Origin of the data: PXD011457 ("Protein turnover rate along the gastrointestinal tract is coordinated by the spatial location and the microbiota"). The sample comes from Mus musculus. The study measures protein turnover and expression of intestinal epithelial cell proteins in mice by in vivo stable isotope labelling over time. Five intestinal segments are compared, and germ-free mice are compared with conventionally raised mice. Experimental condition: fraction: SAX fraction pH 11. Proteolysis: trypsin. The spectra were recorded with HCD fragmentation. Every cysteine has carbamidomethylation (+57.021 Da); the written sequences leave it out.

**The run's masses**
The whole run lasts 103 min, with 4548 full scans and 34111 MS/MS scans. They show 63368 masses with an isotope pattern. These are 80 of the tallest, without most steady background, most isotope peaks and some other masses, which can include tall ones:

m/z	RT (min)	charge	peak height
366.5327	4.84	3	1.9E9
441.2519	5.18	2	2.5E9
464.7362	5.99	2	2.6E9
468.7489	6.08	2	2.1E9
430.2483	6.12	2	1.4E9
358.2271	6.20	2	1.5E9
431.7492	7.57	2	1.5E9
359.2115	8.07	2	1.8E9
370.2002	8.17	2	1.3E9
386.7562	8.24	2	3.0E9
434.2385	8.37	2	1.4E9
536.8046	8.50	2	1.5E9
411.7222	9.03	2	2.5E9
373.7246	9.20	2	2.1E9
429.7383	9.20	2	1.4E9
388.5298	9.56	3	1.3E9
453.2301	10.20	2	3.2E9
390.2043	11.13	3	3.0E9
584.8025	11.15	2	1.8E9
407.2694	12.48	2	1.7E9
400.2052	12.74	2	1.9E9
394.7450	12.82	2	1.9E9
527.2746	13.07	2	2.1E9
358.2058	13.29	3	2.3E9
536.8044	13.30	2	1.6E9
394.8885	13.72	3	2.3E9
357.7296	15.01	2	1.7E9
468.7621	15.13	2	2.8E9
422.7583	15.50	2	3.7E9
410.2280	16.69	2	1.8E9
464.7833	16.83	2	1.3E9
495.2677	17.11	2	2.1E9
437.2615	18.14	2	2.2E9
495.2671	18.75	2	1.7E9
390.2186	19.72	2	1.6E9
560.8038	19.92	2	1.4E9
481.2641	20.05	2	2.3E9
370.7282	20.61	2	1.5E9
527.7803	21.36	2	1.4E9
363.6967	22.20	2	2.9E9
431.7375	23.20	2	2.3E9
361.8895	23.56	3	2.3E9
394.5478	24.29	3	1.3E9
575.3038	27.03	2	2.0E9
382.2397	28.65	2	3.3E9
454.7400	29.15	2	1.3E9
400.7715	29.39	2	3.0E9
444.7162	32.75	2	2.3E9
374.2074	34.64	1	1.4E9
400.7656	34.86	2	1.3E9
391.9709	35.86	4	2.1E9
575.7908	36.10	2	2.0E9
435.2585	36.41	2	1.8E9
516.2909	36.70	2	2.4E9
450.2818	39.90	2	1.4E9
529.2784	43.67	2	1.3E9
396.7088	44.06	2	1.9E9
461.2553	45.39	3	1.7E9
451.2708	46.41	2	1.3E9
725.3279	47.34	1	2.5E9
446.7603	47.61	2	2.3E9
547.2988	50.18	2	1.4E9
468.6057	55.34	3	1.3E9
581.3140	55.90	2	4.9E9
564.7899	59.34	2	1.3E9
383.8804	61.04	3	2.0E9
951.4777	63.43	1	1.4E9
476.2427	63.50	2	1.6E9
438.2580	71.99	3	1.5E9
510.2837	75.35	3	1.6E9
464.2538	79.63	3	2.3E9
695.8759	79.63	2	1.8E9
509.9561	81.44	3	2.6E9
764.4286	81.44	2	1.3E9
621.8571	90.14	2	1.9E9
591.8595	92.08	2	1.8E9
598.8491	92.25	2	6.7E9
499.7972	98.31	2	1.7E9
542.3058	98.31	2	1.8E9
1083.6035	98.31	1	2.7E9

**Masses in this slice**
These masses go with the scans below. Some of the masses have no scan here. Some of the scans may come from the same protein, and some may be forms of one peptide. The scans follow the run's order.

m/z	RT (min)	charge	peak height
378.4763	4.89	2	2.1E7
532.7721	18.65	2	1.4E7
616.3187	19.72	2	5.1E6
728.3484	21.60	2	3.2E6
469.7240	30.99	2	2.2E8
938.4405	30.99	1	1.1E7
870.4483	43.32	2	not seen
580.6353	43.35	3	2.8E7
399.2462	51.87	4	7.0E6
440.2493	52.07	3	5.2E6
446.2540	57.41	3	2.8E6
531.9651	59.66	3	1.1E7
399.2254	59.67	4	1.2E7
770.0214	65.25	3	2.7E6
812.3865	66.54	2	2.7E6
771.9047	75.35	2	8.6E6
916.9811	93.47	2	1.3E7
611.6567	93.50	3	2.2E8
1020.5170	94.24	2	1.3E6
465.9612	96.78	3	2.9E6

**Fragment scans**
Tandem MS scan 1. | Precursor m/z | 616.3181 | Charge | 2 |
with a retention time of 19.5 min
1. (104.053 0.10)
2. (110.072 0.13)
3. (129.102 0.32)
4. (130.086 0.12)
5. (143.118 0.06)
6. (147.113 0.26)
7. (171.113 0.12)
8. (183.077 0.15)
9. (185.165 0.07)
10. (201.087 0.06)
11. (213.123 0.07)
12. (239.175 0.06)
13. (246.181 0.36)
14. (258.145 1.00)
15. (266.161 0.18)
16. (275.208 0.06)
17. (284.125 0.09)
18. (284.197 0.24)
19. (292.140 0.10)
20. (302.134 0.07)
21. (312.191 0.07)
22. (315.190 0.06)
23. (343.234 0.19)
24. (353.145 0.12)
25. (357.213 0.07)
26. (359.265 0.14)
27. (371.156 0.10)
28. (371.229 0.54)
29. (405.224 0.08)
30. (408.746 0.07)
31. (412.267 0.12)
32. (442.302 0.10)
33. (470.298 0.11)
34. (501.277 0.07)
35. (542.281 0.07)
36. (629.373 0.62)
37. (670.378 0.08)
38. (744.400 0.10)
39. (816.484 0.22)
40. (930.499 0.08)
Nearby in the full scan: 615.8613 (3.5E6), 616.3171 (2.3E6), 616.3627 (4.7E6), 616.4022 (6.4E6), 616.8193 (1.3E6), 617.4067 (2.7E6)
Identified fragments: 147.113 (y1 +K) | 629.373 (y5) | 315.190 (y5^2) | 744.400 (y6 +D) | 930.499 (y8 +SV) | 201.087 (b2 +(+42.01)-SA) | 302.134 (b3 +T) | 129.102 (y1-18) | 130.086 (y1-17) | 183.077 (b2-18) | 284.125 (b3-18) | 371.156 (b4-18)
Assignment: (+42.01)-SATSVDPQRTK - 0.99

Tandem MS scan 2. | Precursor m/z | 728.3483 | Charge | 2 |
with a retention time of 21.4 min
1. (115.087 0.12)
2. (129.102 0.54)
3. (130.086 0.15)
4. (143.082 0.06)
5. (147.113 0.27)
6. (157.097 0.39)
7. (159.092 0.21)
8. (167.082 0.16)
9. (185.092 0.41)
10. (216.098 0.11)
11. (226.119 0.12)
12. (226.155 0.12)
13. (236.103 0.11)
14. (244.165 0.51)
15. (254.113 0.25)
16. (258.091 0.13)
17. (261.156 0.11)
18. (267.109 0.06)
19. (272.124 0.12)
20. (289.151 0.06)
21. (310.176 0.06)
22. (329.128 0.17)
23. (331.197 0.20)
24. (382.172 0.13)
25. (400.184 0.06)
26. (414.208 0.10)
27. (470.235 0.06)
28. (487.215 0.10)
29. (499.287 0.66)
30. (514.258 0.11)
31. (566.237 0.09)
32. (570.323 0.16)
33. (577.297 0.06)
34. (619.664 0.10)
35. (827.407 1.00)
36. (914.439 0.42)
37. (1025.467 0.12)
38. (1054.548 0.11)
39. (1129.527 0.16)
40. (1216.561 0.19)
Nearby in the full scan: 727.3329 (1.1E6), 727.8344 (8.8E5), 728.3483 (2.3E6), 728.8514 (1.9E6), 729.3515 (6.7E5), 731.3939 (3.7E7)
Identified fragments: 147.113 (y1 +K) | 244.165 (y2 +P) | 331.197 (y3 +S) | 499.287 (y5 +PA) | 570.323 (y6 +A) | 827.407 (y8 +PC) | 414.208 (y8^2) | 914.439 (y9 +S) | 1129.527 (y11 +SQ) | 1216.561 (y12 +S) | 143.082 (b2 +AA) | 129.102 (y1-18) | 130.086 (y1-17) | 226.155 (y2-18) | 1025.467 (y10-17) | 115.087 (a2) | 157.097 (internal-PS-28) | 167.082 (internal-PS-18) | 185.092 (internal-PS) | 216.098 (internal-SQ) | 254.113 (internal-PSS-18) | 258.091 (internal-PC) | 272.124 (internal-PSS) | 329.128 (internal-PCA) | 400.184 (internal-PSSQ) | 487.215 (internal-PSSQS)
Assignment: AAPSSQSPCAPASPK - 0.99

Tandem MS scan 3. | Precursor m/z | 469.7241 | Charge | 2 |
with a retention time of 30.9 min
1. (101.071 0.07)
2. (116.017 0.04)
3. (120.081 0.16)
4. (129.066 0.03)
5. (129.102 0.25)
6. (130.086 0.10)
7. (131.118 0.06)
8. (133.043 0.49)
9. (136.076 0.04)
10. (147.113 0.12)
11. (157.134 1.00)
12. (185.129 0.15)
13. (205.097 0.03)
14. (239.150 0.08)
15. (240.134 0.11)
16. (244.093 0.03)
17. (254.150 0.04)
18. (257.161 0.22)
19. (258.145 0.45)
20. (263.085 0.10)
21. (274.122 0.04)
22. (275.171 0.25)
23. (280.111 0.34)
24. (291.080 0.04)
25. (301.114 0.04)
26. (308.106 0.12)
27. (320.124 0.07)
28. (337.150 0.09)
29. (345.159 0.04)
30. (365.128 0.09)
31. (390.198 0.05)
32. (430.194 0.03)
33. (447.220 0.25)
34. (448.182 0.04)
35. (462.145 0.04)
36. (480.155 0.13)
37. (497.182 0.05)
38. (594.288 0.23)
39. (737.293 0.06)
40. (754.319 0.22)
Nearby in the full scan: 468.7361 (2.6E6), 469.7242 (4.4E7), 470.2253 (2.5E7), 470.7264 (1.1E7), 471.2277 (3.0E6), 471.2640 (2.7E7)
Identified fragments: 147.113 (y1 +K) | 275.171 (y2 +Q) | 390.198 (y3 +D) | 447.220 (y4 +G) | 594.288 (y5 +F) | 754.319 (y6 +C) | 185.129 (b2 +AL) | 345.159 (b3 +C) | 129.102 (y1-18) | 130.086 (y1-17) | 257.161 (y2-18) | 258.145 (y2-17) | 430.194 (y4-17) | 737.293 (y6-17) | 157.134 (a2) | 205.097 (internal-FG) | 244.093 (internal-DQ) | 274.122 (internal-LC) | 280.111 (internal-CF-28) | 301.114 (internal-GDQ) | 308.106 (internal-CF) | 320.124 (internal-FGD) | 365.128 (internal-CFG) | 448.182 (internal-FGDQ) | 480.155 (internal-CFGD) | 101.071 (immonium Q) | 120.081 (immonium F) | 133.043 (immonium C(cam))
Assignment: ALCFGDQK - 0.99

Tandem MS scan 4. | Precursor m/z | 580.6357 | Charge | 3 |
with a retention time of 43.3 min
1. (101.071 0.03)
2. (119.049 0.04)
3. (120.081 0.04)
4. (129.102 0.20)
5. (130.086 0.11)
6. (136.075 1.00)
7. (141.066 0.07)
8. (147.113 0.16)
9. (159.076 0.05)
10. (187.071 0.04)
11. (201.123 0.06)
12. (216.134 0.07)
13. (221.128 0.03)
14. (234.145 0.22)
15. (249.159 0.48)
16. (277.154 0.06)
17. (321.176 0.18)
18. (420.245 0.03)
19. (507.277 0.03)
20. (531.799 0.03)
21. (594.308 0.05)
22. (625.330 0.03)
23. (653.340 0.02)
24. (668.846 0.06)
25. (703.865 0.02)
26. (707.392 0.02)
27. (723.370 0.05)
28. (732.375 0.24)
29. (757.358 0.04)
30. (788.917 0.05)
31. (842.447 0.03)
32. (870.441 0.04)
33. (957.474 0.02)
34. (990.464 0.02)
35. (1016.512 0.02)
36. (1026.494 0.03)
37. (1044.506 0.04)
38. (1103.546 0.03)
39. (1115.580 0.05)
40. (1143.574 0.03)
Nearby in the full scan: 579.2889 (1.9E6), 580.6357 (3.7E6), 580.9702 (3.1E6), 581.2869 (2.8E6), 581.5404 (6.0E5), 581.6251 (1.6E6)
Identified fragments: 147.113 (y1 +K) | 234.145 (y2 +S) | 321.176 (y3 +S) | 420.245 (y4 +V) | 507.277 (y5 +S) | 594.308 (y6 +S) | 707.392 (y7 +L) | 531.799 (y10^2 +RAQ) | 653.340 (y12^2 +QD) | 703.865 (y13^2 +T) | 732.375 (y14^2 +G) | 788.917 (y15^2 +L) | 277.154 (b2 +YL) | 129.102 (y1-18) | 130.086 (y1-17) | 216.134 (y2-18) | 723.370 (y14-18^2) | 249.159 (a2) | 141.066 (internal-GT-18) | 159.076 (internal-GT) | 201.123 (internal-LS) | 101.071 (immonium Q) | 136.075 (immonium Y)
Assignment: YLGTQDRAQLSSVSSK - 0.99

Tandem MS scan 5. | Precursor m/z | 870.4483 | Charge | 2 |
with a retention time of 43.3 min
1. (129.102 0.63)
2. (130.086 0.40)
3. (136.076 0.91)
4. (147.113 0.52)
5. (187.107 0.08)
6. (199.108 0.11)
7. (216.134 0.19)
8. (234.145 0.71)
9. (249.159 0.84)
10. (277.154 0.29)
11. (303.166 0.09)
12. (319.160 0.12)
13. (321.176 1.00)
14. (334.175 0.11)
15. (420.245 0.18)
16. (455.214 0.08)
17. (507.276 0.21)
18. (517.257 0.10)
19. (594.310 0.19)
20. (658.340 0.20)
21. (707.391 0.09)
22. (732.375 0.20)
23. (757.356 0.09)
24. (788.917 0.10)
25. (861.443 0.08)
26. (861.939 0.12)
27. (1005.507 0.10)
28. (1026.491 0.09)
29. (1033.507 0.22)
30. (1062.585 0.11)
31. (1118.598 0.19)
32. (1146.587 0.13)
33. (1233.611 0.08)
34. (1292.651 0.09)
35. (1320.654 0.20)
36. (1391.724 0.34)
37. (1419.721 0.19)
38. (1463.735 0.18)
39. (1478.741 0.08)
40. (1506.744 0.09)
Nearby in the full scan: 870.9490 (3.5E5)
The same neutral mass as scan 4, in a different charge state and at about the same time. The peaks in common include scan 4's y2, y3, y4, y5, y6, y7, y14^2 and y15^2.
Identified fragments: 147.113 (y1 +K) | 234.145 (y2 +S) | 321.176 (y3 +S) | 420.245 (y4 +V) | 507.276 (y5 +S) | 594.310 (y6 +S) | 707.391 (y7 +L) | 1062.585 (y10 +RAQ) | 1463.735 (y14) | 732.375 (y14^2) | 788.917 (y15^2 +L) | 277.154 (b2 +YL) | 334.175 (b3 +G) | 1033.507 (b9) | 517.257 (b9^2) | 1146.587 (b10 +L) | 1233.611 (b11 +S) | 1320.654 (b12 +S) | 1419.721 (b13 +V) | 1506.744 (b14 +S) | 129.102 (y1-18) | 130.086 (y1-17) | 216.134 (y2-18) | 303.166 (y3-18) | 249.159 (a2) | 1005.507 (a9) | 1118.598 (a10) | 1292.651 (a12) | 1391.724 (a13) | 861.443 (parent-18^2) | 861.939 (parent-17^2) | 187.107 (internal-SV) | 136.076 (immonium Y)
Assignment: YLGTQDRAQLSSVSSK - 0.99

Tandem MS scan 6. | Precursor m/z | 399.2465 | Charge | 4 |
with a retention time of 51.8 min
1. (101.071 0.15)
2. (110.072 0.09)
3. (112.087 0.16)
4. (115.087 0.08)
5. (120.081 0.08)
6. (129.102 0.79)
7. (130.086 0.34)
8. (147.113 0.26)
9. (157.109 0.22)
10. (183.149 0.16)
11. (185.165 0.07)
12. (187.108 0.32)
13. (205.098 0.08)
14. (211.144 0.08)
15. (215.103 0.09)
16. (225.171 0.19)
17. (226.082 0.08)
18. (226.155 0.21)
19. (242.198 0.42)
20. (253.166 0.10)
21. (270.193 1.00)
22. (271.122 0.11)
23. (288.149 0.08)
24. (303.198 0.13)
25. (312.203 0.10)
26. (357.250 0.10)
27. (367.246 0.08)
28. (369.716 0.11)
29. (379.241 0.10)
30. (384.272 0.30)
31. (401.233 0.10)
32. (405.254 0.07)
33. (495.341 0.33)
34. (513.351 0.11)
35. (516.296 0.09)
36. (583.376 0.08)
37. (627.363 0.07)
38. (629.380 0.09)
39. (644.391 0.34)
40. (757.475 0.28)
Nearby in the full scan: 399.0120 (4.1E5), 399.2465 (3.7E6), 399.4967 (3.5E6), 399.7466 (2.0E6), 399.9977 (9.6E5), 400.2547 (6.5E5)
Identified fragments: 147.113 (y1 +K) | 357.250 (y3 +PL) | 513.351 (y4 +R) | 644.391 (y5 +M) | 757.475 (y6 +L) | 379.241 (y6^2) | 253.166 (y6^3) | 270.193 (b2 +RL) | 367.246 (b3 +P) | 495.341 (b4 +K) | 312.203 (b5^2 +Q) | 369.716 (b6^2 +D) | 129.102 (y1-18) | 130.086 (y1-17) | 627.363 (y5-17) | 303.198 (b5-18^2) | 242.198 (a2) | 183.149 (internal-LP-28) | 187.108 (internal-DV-28) | 211.144 (internal-LP) | 215.103 (internal-DV) | 226.155 (internal-PK) | 288.149 (internal-MR) | 401.233 (internal-LMR) | 101.071 (immonium Q) | 112.087 (immonium R-17)
Assignment: RLPKQDVLMRPLK - 0.99

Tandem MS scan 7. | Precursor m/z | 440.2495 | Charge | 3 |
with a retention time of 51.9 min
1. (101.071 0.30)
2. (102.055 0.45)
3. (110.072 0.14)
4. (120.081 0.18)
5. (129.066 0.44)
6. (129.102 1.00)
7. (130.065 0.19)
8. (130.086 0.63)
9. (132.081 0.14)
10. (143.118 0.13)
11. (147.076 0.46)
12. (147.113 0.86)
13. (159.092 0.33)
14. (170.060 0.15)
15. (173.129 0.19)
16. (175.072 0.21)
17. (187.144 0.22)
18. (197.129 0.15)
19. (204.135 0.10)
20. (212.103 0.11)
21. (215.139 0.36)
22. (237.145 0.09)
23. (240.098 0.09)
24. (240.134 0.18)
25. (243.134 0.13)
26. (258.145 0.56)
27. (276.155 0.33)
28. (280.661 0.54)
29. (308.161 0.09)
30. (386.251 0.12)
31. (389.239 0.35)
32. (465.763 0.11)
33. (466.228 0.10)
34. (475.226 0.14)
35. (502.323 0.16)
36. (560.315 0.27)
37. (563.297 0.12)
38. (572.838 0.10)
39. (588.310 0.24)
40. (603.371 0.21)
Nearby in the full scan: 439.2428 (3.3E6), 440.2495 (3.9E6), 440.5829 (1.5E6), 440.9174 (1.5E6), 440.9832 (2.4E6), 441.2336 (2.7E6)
Identified fragments: 147.113 (y1 +K) | 276.155 (y2 +E) | 389.239 (y3 +L) | 502.323 (y4 +L) | 603.371 (y5 +T) | 572.838 (y10^2) | 175.072 (b2 +SS) | 475.226 (b5 +SRG) | 588.310 (b6 +I) | 129.102 (y1-18) | 130.086 (y1-17) | 258.145 (y2-18) | 147.076 (a2) | 560.315 (a6) | 101.071 (immonium Q) | 102.055 (immonium E)
Assignment: SSSRGIQTLLEK - 0.99

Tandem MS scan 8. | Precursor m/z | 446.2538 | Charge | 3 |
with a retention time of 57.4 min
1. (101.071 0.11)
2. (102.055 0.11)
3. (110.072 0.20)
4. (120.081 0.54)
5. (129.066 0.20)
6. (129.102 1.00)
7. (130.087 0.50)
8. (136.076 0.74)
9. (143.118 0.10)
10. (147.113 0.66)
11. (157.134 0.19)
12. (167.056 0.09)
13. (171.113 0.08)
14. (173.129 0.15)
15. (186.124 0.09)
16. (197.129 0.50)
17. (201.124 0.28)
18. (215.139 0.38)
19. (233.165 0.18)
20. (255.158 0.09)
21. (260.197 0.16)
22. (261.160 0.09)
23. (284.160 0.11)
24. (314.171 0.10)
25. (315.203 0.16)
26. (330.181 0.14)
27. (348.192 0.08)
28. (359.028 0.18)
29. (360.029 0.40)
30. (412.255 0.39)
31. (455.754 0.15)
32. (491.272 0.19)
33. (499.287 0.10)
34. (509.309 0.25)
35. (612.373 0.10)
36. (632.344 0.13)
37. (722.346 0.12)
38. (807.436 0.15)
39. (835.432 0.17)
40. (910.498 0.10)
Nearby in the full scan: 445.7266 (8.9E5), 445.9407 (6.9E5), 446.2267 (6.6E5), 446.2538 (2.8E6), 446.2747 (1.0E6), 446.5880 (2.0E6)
Identified fragments: 147.113 (y1 +K) | 260.197 (y2 +L) | 910.498 (y7) | 455.754 (y7^2) | 491.272 (y8^2 +A) | 129.102 (y1-18) | 130.087 (y1-17) | 102.055 (a1) | 215.139 (a2) | 136.076 (immonium Y)
Assignment: EILATERTYLK - 0.90

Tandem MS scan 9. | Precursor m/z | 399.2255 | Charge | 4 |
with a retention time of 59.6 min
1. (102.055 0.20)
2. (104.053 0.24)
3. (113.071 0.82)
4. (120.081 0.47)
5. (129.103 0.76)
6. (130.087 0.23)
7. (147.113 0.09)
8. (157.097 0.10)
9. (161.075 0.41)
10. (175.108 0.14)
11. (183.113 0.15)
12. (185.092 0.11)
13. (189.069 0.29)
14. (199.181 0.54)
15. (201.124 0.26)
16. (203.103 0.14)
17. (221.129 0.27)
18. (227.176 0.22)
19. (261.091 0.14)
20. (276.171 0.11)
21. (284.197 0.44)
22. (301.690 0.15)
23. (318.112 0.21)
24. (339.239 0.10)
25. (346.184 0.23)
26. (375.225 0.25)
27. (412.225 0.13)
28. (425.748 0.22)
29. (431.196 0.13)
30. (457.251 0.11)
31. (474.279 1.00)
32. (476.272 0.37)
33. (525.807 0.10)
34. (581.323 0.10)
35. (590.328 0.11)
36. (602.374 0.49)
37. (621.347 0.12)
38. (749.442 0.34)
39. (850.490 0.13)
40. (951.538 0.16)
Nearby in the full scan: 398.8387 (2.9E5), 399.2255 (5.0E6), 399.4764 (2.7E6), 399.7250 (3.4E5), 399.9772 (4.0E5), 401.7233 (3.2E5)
Identified fragments: 147.113 (y1 +K) | 474.279 (y4 +GNR) | 602.374 (y5 +K) | 301.690 (y5^2) | 749.442 (y6 +F) | 375.225 (y6^2) | 850.490 (y7 +T) | 425.748 (y7^2) | 951.538 (y8 +T) | 476.272 (y8^2) | 525.807 (y9^2 +V) | 590.328 (y10^2 +E) | 227.176 (b2 +IL) | 284.197 (b3 +G) | 129.103 (y1-18) | 130.087 (y1-17) | 457.251 (y4-17) | 581.323 (y10-18^2) | 199.181 (a2) | 161.075 (internal-GM-28) | 175.108 (internal-TT-28) | 183.113 (internal-VT-18) | 185.092 (internal-TT-18) | 189.069 (internal-GM) | 201.124 (internal-VT) | 203.103 (internal-TT) | 261.091 (internal-ME) | 276.171 (internal-FK) | 318.112 (internal-GME) | 431.196 (internal-LGME) | 102.055 (immonium E) | 104.053 (immonium M) | 120.081 (immonium F)
Assignment: ILGMEVTTFKGNRK - 0.99

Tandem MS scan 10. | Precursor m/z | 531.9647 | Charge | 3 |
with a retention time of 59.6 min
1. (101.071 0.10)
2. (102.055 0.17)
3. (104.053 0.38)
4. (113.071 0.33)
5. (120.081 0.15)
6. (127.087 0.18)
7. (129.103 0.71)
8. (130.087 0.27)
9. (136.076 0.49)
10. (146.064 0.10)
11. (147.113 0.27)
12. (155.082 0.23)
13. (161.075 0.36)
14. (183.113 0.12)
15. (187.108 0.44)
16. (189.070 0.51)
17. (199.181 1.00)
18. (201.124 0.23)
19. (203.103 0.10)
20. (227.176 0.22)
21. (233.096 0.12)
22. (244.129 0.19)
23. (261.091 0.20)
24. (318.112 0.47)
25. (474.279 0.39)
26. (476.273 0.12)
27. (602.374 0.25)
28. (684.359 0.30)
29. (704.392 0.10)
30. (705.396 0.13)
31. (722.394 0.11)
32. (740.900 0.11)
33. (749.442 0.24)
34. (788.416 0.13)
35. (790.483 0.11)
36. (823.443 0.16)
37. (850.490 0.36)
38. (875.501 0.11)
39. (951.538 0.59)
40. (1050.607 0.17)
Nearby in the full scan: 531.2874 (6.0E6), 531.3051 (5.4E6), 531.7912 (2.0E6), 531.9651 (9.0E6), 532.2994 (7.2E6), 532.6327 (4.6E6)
Same neutral mass as scan 9, in a different charge state and at about the same time. Shared peaks include scan 9's b2, y1, y4, y5, y6, y7, y8 and y8^2.
Identified fragments: 147.113 (y1 +K) | 474.279 (y4 +GNR) | 602.374 (y5 +K) | 749.442 (y6 +F) | 850.490 (y7 +T) | 951.538 (y8 +T) | 476.273 (y8^2) | 1050.607 (y9 +V) | 684.359 (y12^2 +GME) | 740.900 (y13^2 +L) | 227.176 (b2 +IL) | 129.103 (y1-18) | 130.087 (y1-17) | 199.181 (a2) | 161.075 (internal-GM-28) | 183.113 (internal-VT-18) | 189.070 (internal-GM) | 201.124 (internal-VT) | 203.103 (internal-TT) | 233.096 (internal-ME-28) | 261.091 (internal-ME) | 318.112 (internal-GME) | 102.055 (immonium E) | 104.053 (immonium M) | 120.081 (immonium F)
Assignment: ILGMEVTTFKGNRK - 0.99

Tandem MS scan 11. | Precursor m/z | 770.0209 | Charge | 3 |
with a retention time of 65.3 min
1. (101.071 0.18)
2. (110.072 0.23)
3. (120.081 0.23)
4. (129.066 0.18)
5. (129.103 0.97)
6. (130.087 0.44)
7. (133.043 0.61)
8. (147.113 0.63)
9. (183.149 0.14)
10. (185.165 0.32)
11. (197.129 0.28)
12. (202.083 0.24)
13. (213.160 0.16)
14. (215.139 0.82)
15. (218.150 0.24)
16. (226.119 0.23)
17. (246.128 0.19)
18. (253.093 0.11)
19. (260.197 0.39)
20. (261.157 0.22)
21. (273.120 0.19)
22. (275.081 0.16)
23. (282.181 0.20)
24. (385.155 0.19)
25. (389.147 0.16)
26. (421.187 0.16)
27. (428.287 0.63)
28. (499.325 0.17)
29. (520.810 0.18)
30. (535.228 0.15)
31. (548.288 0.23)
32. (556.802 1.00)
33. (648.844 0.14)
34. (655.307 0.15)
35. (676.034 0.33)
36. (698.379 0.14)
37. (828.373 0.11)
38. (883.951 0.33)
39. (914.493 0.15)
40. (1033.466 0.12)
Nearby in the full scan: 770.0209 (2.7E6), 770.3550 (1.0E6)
Identified fragments: 147.113 (y1 +K) | 261.157 (y2 +N) | 421.187 (y3 +C) | 535.228 (y4 +N) | 129.103 (y1-18) | 130.087 (y1-17) | 385.155 (b3-18) | 828.373 (b13-18^2) | 215.139 (a2) | 389.147 (internal-CLD) | 101.071 (immonium Q) | 110.072 (immonium H) | 133.043 (immonium C(cam))
Assignment: EICLDHLYRGCQQVNCNK as its M+1 isotope - 0.60

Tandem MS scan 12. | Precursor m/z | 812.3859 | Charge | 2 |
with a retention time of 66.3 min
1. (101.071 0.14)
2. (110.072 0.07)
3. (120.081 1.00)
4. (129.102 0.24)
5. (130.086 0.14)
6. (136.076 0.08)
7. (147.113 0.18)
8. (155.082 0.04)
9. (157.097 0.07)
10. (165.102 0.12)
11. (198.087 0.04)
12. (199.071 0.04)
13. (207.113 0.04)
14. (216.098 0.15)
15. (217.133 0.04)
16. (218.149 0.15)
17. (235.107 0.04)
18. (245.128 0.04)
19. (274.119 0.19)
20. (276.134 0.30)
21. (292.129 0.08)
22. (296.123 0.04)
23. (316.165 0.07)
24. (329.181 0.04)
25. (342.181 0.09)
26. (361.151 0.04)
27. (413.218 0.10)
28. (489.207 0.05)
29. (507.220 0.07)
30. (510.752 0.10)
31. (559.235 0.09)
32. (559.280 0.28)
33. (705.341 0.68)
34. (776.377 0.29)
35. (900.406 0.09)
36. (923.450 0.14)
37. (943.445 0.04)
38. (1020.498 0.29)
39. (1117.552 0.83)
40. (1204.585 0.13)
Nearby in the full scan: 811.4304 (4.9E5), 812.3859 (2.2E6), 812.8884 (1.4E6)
Identified fragments: 147.113 (y1 +K) | 218.149 (y2 +A) | 705.341 (y7) | 776.377 (y8 +A) | 923.450 (y9 +F) | 1020.498 (y10 +P) | 510.752 (y10^2) | 1117.552 (y11 +P) | 559.280 (y11^2) | 1204.585 (y12 +S) | 292.129 (b3 +GSF) | 507.220 (b5 +QS) | 129.102 (y1-18) | 130.086 (y1-17) | 329.181 (y3-18) | 274.119 (b3-18) | 489.207 (b5-18) | 198.087 (internal-QS-18) | 207.113 (internal-SF-28) | 216.098 (internal-QS) | 217.133 (internal-PF-28) | 235.107 (internal-SF) | 245.128 (internal-PF) | 276.134 (internal-FQ) | 316.165 (internal-PFA) | 342.181 (internal-PPF) | 413.218 (internal-PPFA) | 559.235 (internal-PSSSEA) | 101.071 (immonium Q) | 120.081 (immonium F)
Assignment: GSFQSPPFAPSSSEAK - 0.99

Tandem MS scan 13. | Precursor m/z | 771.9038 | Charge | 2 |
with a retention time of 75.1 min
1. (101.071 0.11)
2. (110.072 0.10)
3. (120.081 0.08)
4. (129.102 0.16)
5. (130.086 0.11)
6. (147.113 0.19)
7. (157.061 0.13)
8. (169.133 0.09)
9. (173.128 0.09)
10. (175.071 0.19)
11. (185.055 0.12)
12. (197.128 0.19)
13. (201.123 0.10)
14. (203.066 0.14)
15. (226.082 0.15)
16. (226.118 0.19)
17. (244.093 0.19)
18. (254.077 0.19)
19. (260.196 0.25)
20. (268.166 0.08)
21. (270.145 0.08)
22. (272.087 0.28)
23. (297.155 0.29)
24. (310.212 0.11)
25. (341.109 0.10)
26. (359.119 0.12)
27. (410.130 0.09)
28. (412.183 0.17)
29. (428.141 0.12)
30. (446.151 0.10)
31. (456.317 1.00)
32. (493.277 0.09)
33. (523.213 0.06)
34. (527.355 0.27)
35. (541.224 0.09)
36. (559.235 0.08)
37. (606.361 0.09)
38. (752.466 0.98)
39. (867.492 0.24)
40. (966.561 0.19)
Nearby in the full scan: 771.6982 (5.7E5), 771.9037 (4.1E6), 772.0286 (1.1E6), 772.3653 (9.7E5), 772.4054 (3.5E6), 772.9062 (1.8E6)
Identified fragments: 147.113 (y1 +K) | 260.196 (y2 +I) | 456.317 (y4 +PV) | 527.355 (y5 +A) | 752.466 (y7 +PQ) | 867.492 (y8 +D) | 966.561 (y9 +V) | 203.066 (b2 +DS) | 129.102 (y1-18) | 130.086 (y1-17) | 185.055 (b2-18) | 272.087 (b3-18) | 359.119 (b4-18) | 446.151 (b5-18) | 559.235 (b6-18) | 175.071 (a2) | 169.133 (internal-PV-28) | 173.128 (internal-SL-28) | 197.128 (internal-PV) | 201.123 (internal-SL) | 226.118 (internal-PQ) | 268.166 (internal-APV) | 297.155 (internal-PQA) | 310.212 (internal-PVI) | 412.183 (internal-DPQA) | 493.277 (internal-PQAPV) | 606.361 (internal-PQAPVI) | 101.071 (immonium Q)
Assignment: DSSSSLVDPQAPVIK - 0.99

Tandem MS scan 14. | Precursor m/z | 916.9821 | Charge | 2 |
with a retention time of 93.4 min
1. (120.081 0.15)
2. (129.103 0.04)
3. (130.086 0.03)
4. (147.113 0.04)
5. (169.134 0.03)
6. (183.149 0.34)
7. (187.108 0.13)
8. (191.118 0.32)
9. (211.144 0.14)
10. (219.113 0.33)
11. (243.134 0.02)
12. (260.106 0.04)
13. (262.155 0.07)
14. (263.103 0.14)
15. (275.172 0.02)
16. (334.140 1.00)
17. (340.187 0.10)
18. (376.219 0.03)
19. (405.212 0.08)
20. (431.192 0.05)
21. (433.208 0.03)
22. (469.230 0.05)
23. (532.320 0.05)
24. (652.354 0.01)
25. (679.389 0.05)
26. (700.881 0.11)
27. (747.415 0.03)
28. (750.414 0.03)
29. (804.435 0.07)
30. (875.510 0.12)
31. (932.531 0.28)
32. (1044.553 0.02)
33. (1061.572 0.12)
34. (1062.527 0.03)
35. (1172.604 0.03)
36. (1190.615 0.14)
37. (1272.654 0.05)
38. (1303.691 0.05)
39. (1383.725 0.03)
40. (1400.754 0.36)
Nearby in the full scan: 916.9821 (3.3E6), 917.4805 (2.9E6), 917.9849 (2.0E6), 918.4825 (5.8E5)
Identified fragments: 147.113 (y1 +K) | 275.172 (y3 +GA) | 376.219 (y4 +T) | 532.320 (y5 +R) | 679.389 (y6 +F) | 875.510 (y8 +PV) | 932.531 (y9 +G) | 1061.572 (y10 +E) | 1190.615 (y11 +E) | 1303.691 (y12 +I) | 652.354 (y12^2) | 1400.754 (y13 +P) | 700.881 (y13^2) | 750.414 (y14^2 +V) | 219.113 (b2 +AF) | 334.140 (b3 +D) | 433.208 (b4 +V) | 129.103 (y1-18) | 130.086 (y1-17) | 1044.553 (y10-17) | 1172.604 (y11-18) | 1383.725 (y13-17) | 191.118 (a2) | 405.212 (a4) | 183.149 (internal-PI-28) | 211.144 (internal-PI) | 243.134 (internal-IE) | 263.103 (internal-FD) | 340.187 (internal-PIE) | 469.230 (internal-PIEE) | 120.081 (immonium F)
Assignment: AFDVPIEEGPVFRTGAK - 0.99

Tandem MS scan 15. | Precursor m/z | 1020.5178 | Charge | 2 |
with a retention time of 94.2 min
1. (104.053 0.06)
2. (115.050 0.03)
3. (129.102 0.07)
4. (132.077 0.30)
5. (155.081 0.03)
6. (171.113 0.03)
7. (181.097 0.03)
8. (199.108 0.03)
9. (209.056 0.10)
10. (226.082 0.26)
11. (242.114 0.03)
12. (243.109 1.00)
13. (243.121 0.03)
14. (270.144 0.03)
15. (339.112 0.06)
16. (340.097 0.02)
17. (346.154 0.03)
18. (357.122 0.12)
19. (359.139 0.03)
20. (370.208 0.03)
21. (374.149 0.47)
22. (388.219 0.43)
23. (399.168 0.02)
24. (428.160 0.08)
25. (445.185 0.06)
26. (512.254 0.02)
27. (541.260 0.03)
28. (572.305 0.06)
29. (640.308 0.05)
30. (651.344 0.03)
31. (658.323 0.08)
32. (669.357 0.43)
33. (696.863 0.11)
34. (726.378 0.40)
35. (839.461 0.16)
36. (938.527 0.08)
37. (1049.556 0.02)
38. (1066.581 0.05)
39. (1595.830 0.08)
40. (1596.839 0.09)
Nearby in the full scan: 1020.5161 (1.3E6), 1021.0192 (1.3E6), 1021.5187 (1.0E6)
Identified fragments: 388.219 (y4) | 572.305 (y6 +PS) | 669.357 (y7 +P) | 726.378 (y8 +G) | 839.461 (y9 +I) | 938.527 (y10 +V) | 1066.581 (y11 +Q) | 243.109 (b2 +NQ) | 374.149 (b3 +M) | 445.185 (b4 +A) | 129.102 (y1-18) | 370.208 (y4-18) | 651.344 (y7-18) | 1049.556 (y11-17) | 226.082 (b2-17) | 357.122 (b3-17) | 428.160 (b4-17) | 346.154 (a3) | 155.081 (internal-GP) | 171.113 (internal-IG) | 181.097 (internal-PT-18) | 199.108 (internal-PT) | 242.114 (internal-SPG) | 270.144 (internal-APT) | 658.323 (internal-PTMSLQ) | 104.053 (immonium M)
Assignment: NQMAPTMSLQVIGPPSPGSK - 0.99

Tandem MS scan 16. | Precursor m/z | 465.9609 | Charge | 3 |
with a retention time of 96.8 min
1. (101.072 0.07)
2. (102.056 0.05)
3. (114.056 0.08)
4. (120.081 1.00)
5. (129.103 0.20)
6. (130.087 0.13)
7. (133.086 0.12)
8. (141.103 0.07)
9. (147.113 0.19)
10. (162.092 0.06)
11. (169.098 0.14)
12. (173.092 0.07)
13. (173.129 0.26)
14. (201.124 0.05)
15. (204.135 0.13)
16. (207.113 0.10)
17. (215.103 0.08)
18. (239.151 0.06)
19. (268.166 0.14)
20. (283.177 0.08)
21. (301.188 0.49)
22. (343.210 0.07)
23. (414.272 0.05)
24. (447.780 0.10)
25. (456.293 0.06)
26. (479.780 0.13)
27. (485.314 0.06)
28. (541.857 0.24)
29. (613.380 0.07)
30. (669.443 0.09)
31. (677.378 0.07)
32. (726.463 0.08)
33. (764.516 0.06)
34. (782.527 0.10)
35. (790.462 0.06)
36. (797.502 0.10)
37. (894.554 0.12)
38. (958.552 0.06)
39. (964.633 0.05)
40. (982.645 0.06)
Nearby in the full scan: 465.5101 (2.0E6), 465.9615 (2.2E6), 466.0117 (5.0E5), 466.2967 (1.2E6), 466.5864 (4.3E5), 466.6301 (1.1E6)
Identified fragments: 147.113 (y1 +K) | 204.135 (y2 +G) | 301.188 (y3 +P) | 414.272 (y4 +L) | 485.314 (y9^2) | 541.857 (y10^2 +L) | 114.056 (b1 +(+42.01)-A) | 215.103 (b2 +T) | 129.103 (y1-18) | 130.087 (y1-17) | 283.177 (y3-18) | 268.166 (internal-LPG) | 456.293 (internal-VLSR)
Assignment: (+42.01)-ATVLSRALKLPGK - 0.99

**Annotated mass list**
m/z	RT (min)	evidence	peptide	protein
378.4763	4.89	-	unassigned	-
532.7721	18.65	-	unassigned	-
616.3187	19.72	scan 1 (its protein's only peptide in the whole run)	(+42.01)-SATSVDPQRTK	Ythdf1 (rests on one peptide)
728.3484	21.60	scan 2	AAPSSQSPCAPASPK	Crybg2
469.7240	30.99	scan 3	ALCFGDQK	Glod5
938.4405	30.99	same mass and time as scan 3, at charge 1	ALCFGDQK	Glod5
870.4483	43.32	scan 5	YLGTQDRAQLSSVSSK	Zc3hav1
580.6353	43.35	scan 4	YLGTQDRAQLSSVSSK	Zc3hav1
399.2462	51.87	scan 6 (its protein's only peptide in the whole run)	RLPKQDVLMRPLK	Tjp3 (rests on one peptide)
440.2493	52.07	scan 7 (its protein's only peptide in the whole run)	SSSRGIQTLLEK	Pum3 (rests on one peptide)
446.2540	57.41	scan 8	EILATERTYLK	Farp2
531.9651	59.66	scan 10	ILGMEVTTFKGNRK	Glod5
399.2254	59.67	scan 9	ILGMEVTTFKGNRK	Glod5
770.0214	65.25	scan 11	EICLDHLYRGCQQVNCNK as its M+1 isotope (uncertain)	Zc3hav1, if the peptide is right
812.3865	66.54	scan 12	GSFQSPPFAPSSSEAK	Crybg2
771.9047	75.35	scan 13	DSSSSLVDPQAPVIK	Farp2
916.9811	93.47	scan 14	AFDVPIEEGPVFRTGAK	Glod5
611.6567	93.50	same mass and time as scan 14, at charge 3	AFDVPIEEGPVFRTGAK	Glod5
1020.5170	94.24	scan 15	NQMAPTMSLQVIGPPSPGSK	Crybg2
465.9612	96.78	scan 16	(+42.01)-ATVLSRALKLPGK	Fam234b

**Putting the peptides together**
- Scans 2, 12 and 15: 3 peptides of Crystallin beta-gamma domain containing 2 (Crybg2, A0A2I3BQG2). These scans cover residues 736-750, 868-883 and 1742-1761 of its 1825 residues.
- Scans 3, 9, 10 and 14: 3 peptides of Glyoxalase domain-containing protein 5 (Glod5, Q9D8I3). These scans cover residues 46-67 and 108-124 of its 148 residues.
- Scans 8 and 13: 2 peptides of FERM, ARHGEF and pleckstrin domain-containing protein 2 (Farp2, Q91VS8). These scans cover residues 425-439 and 545-555 of its 1065 residues.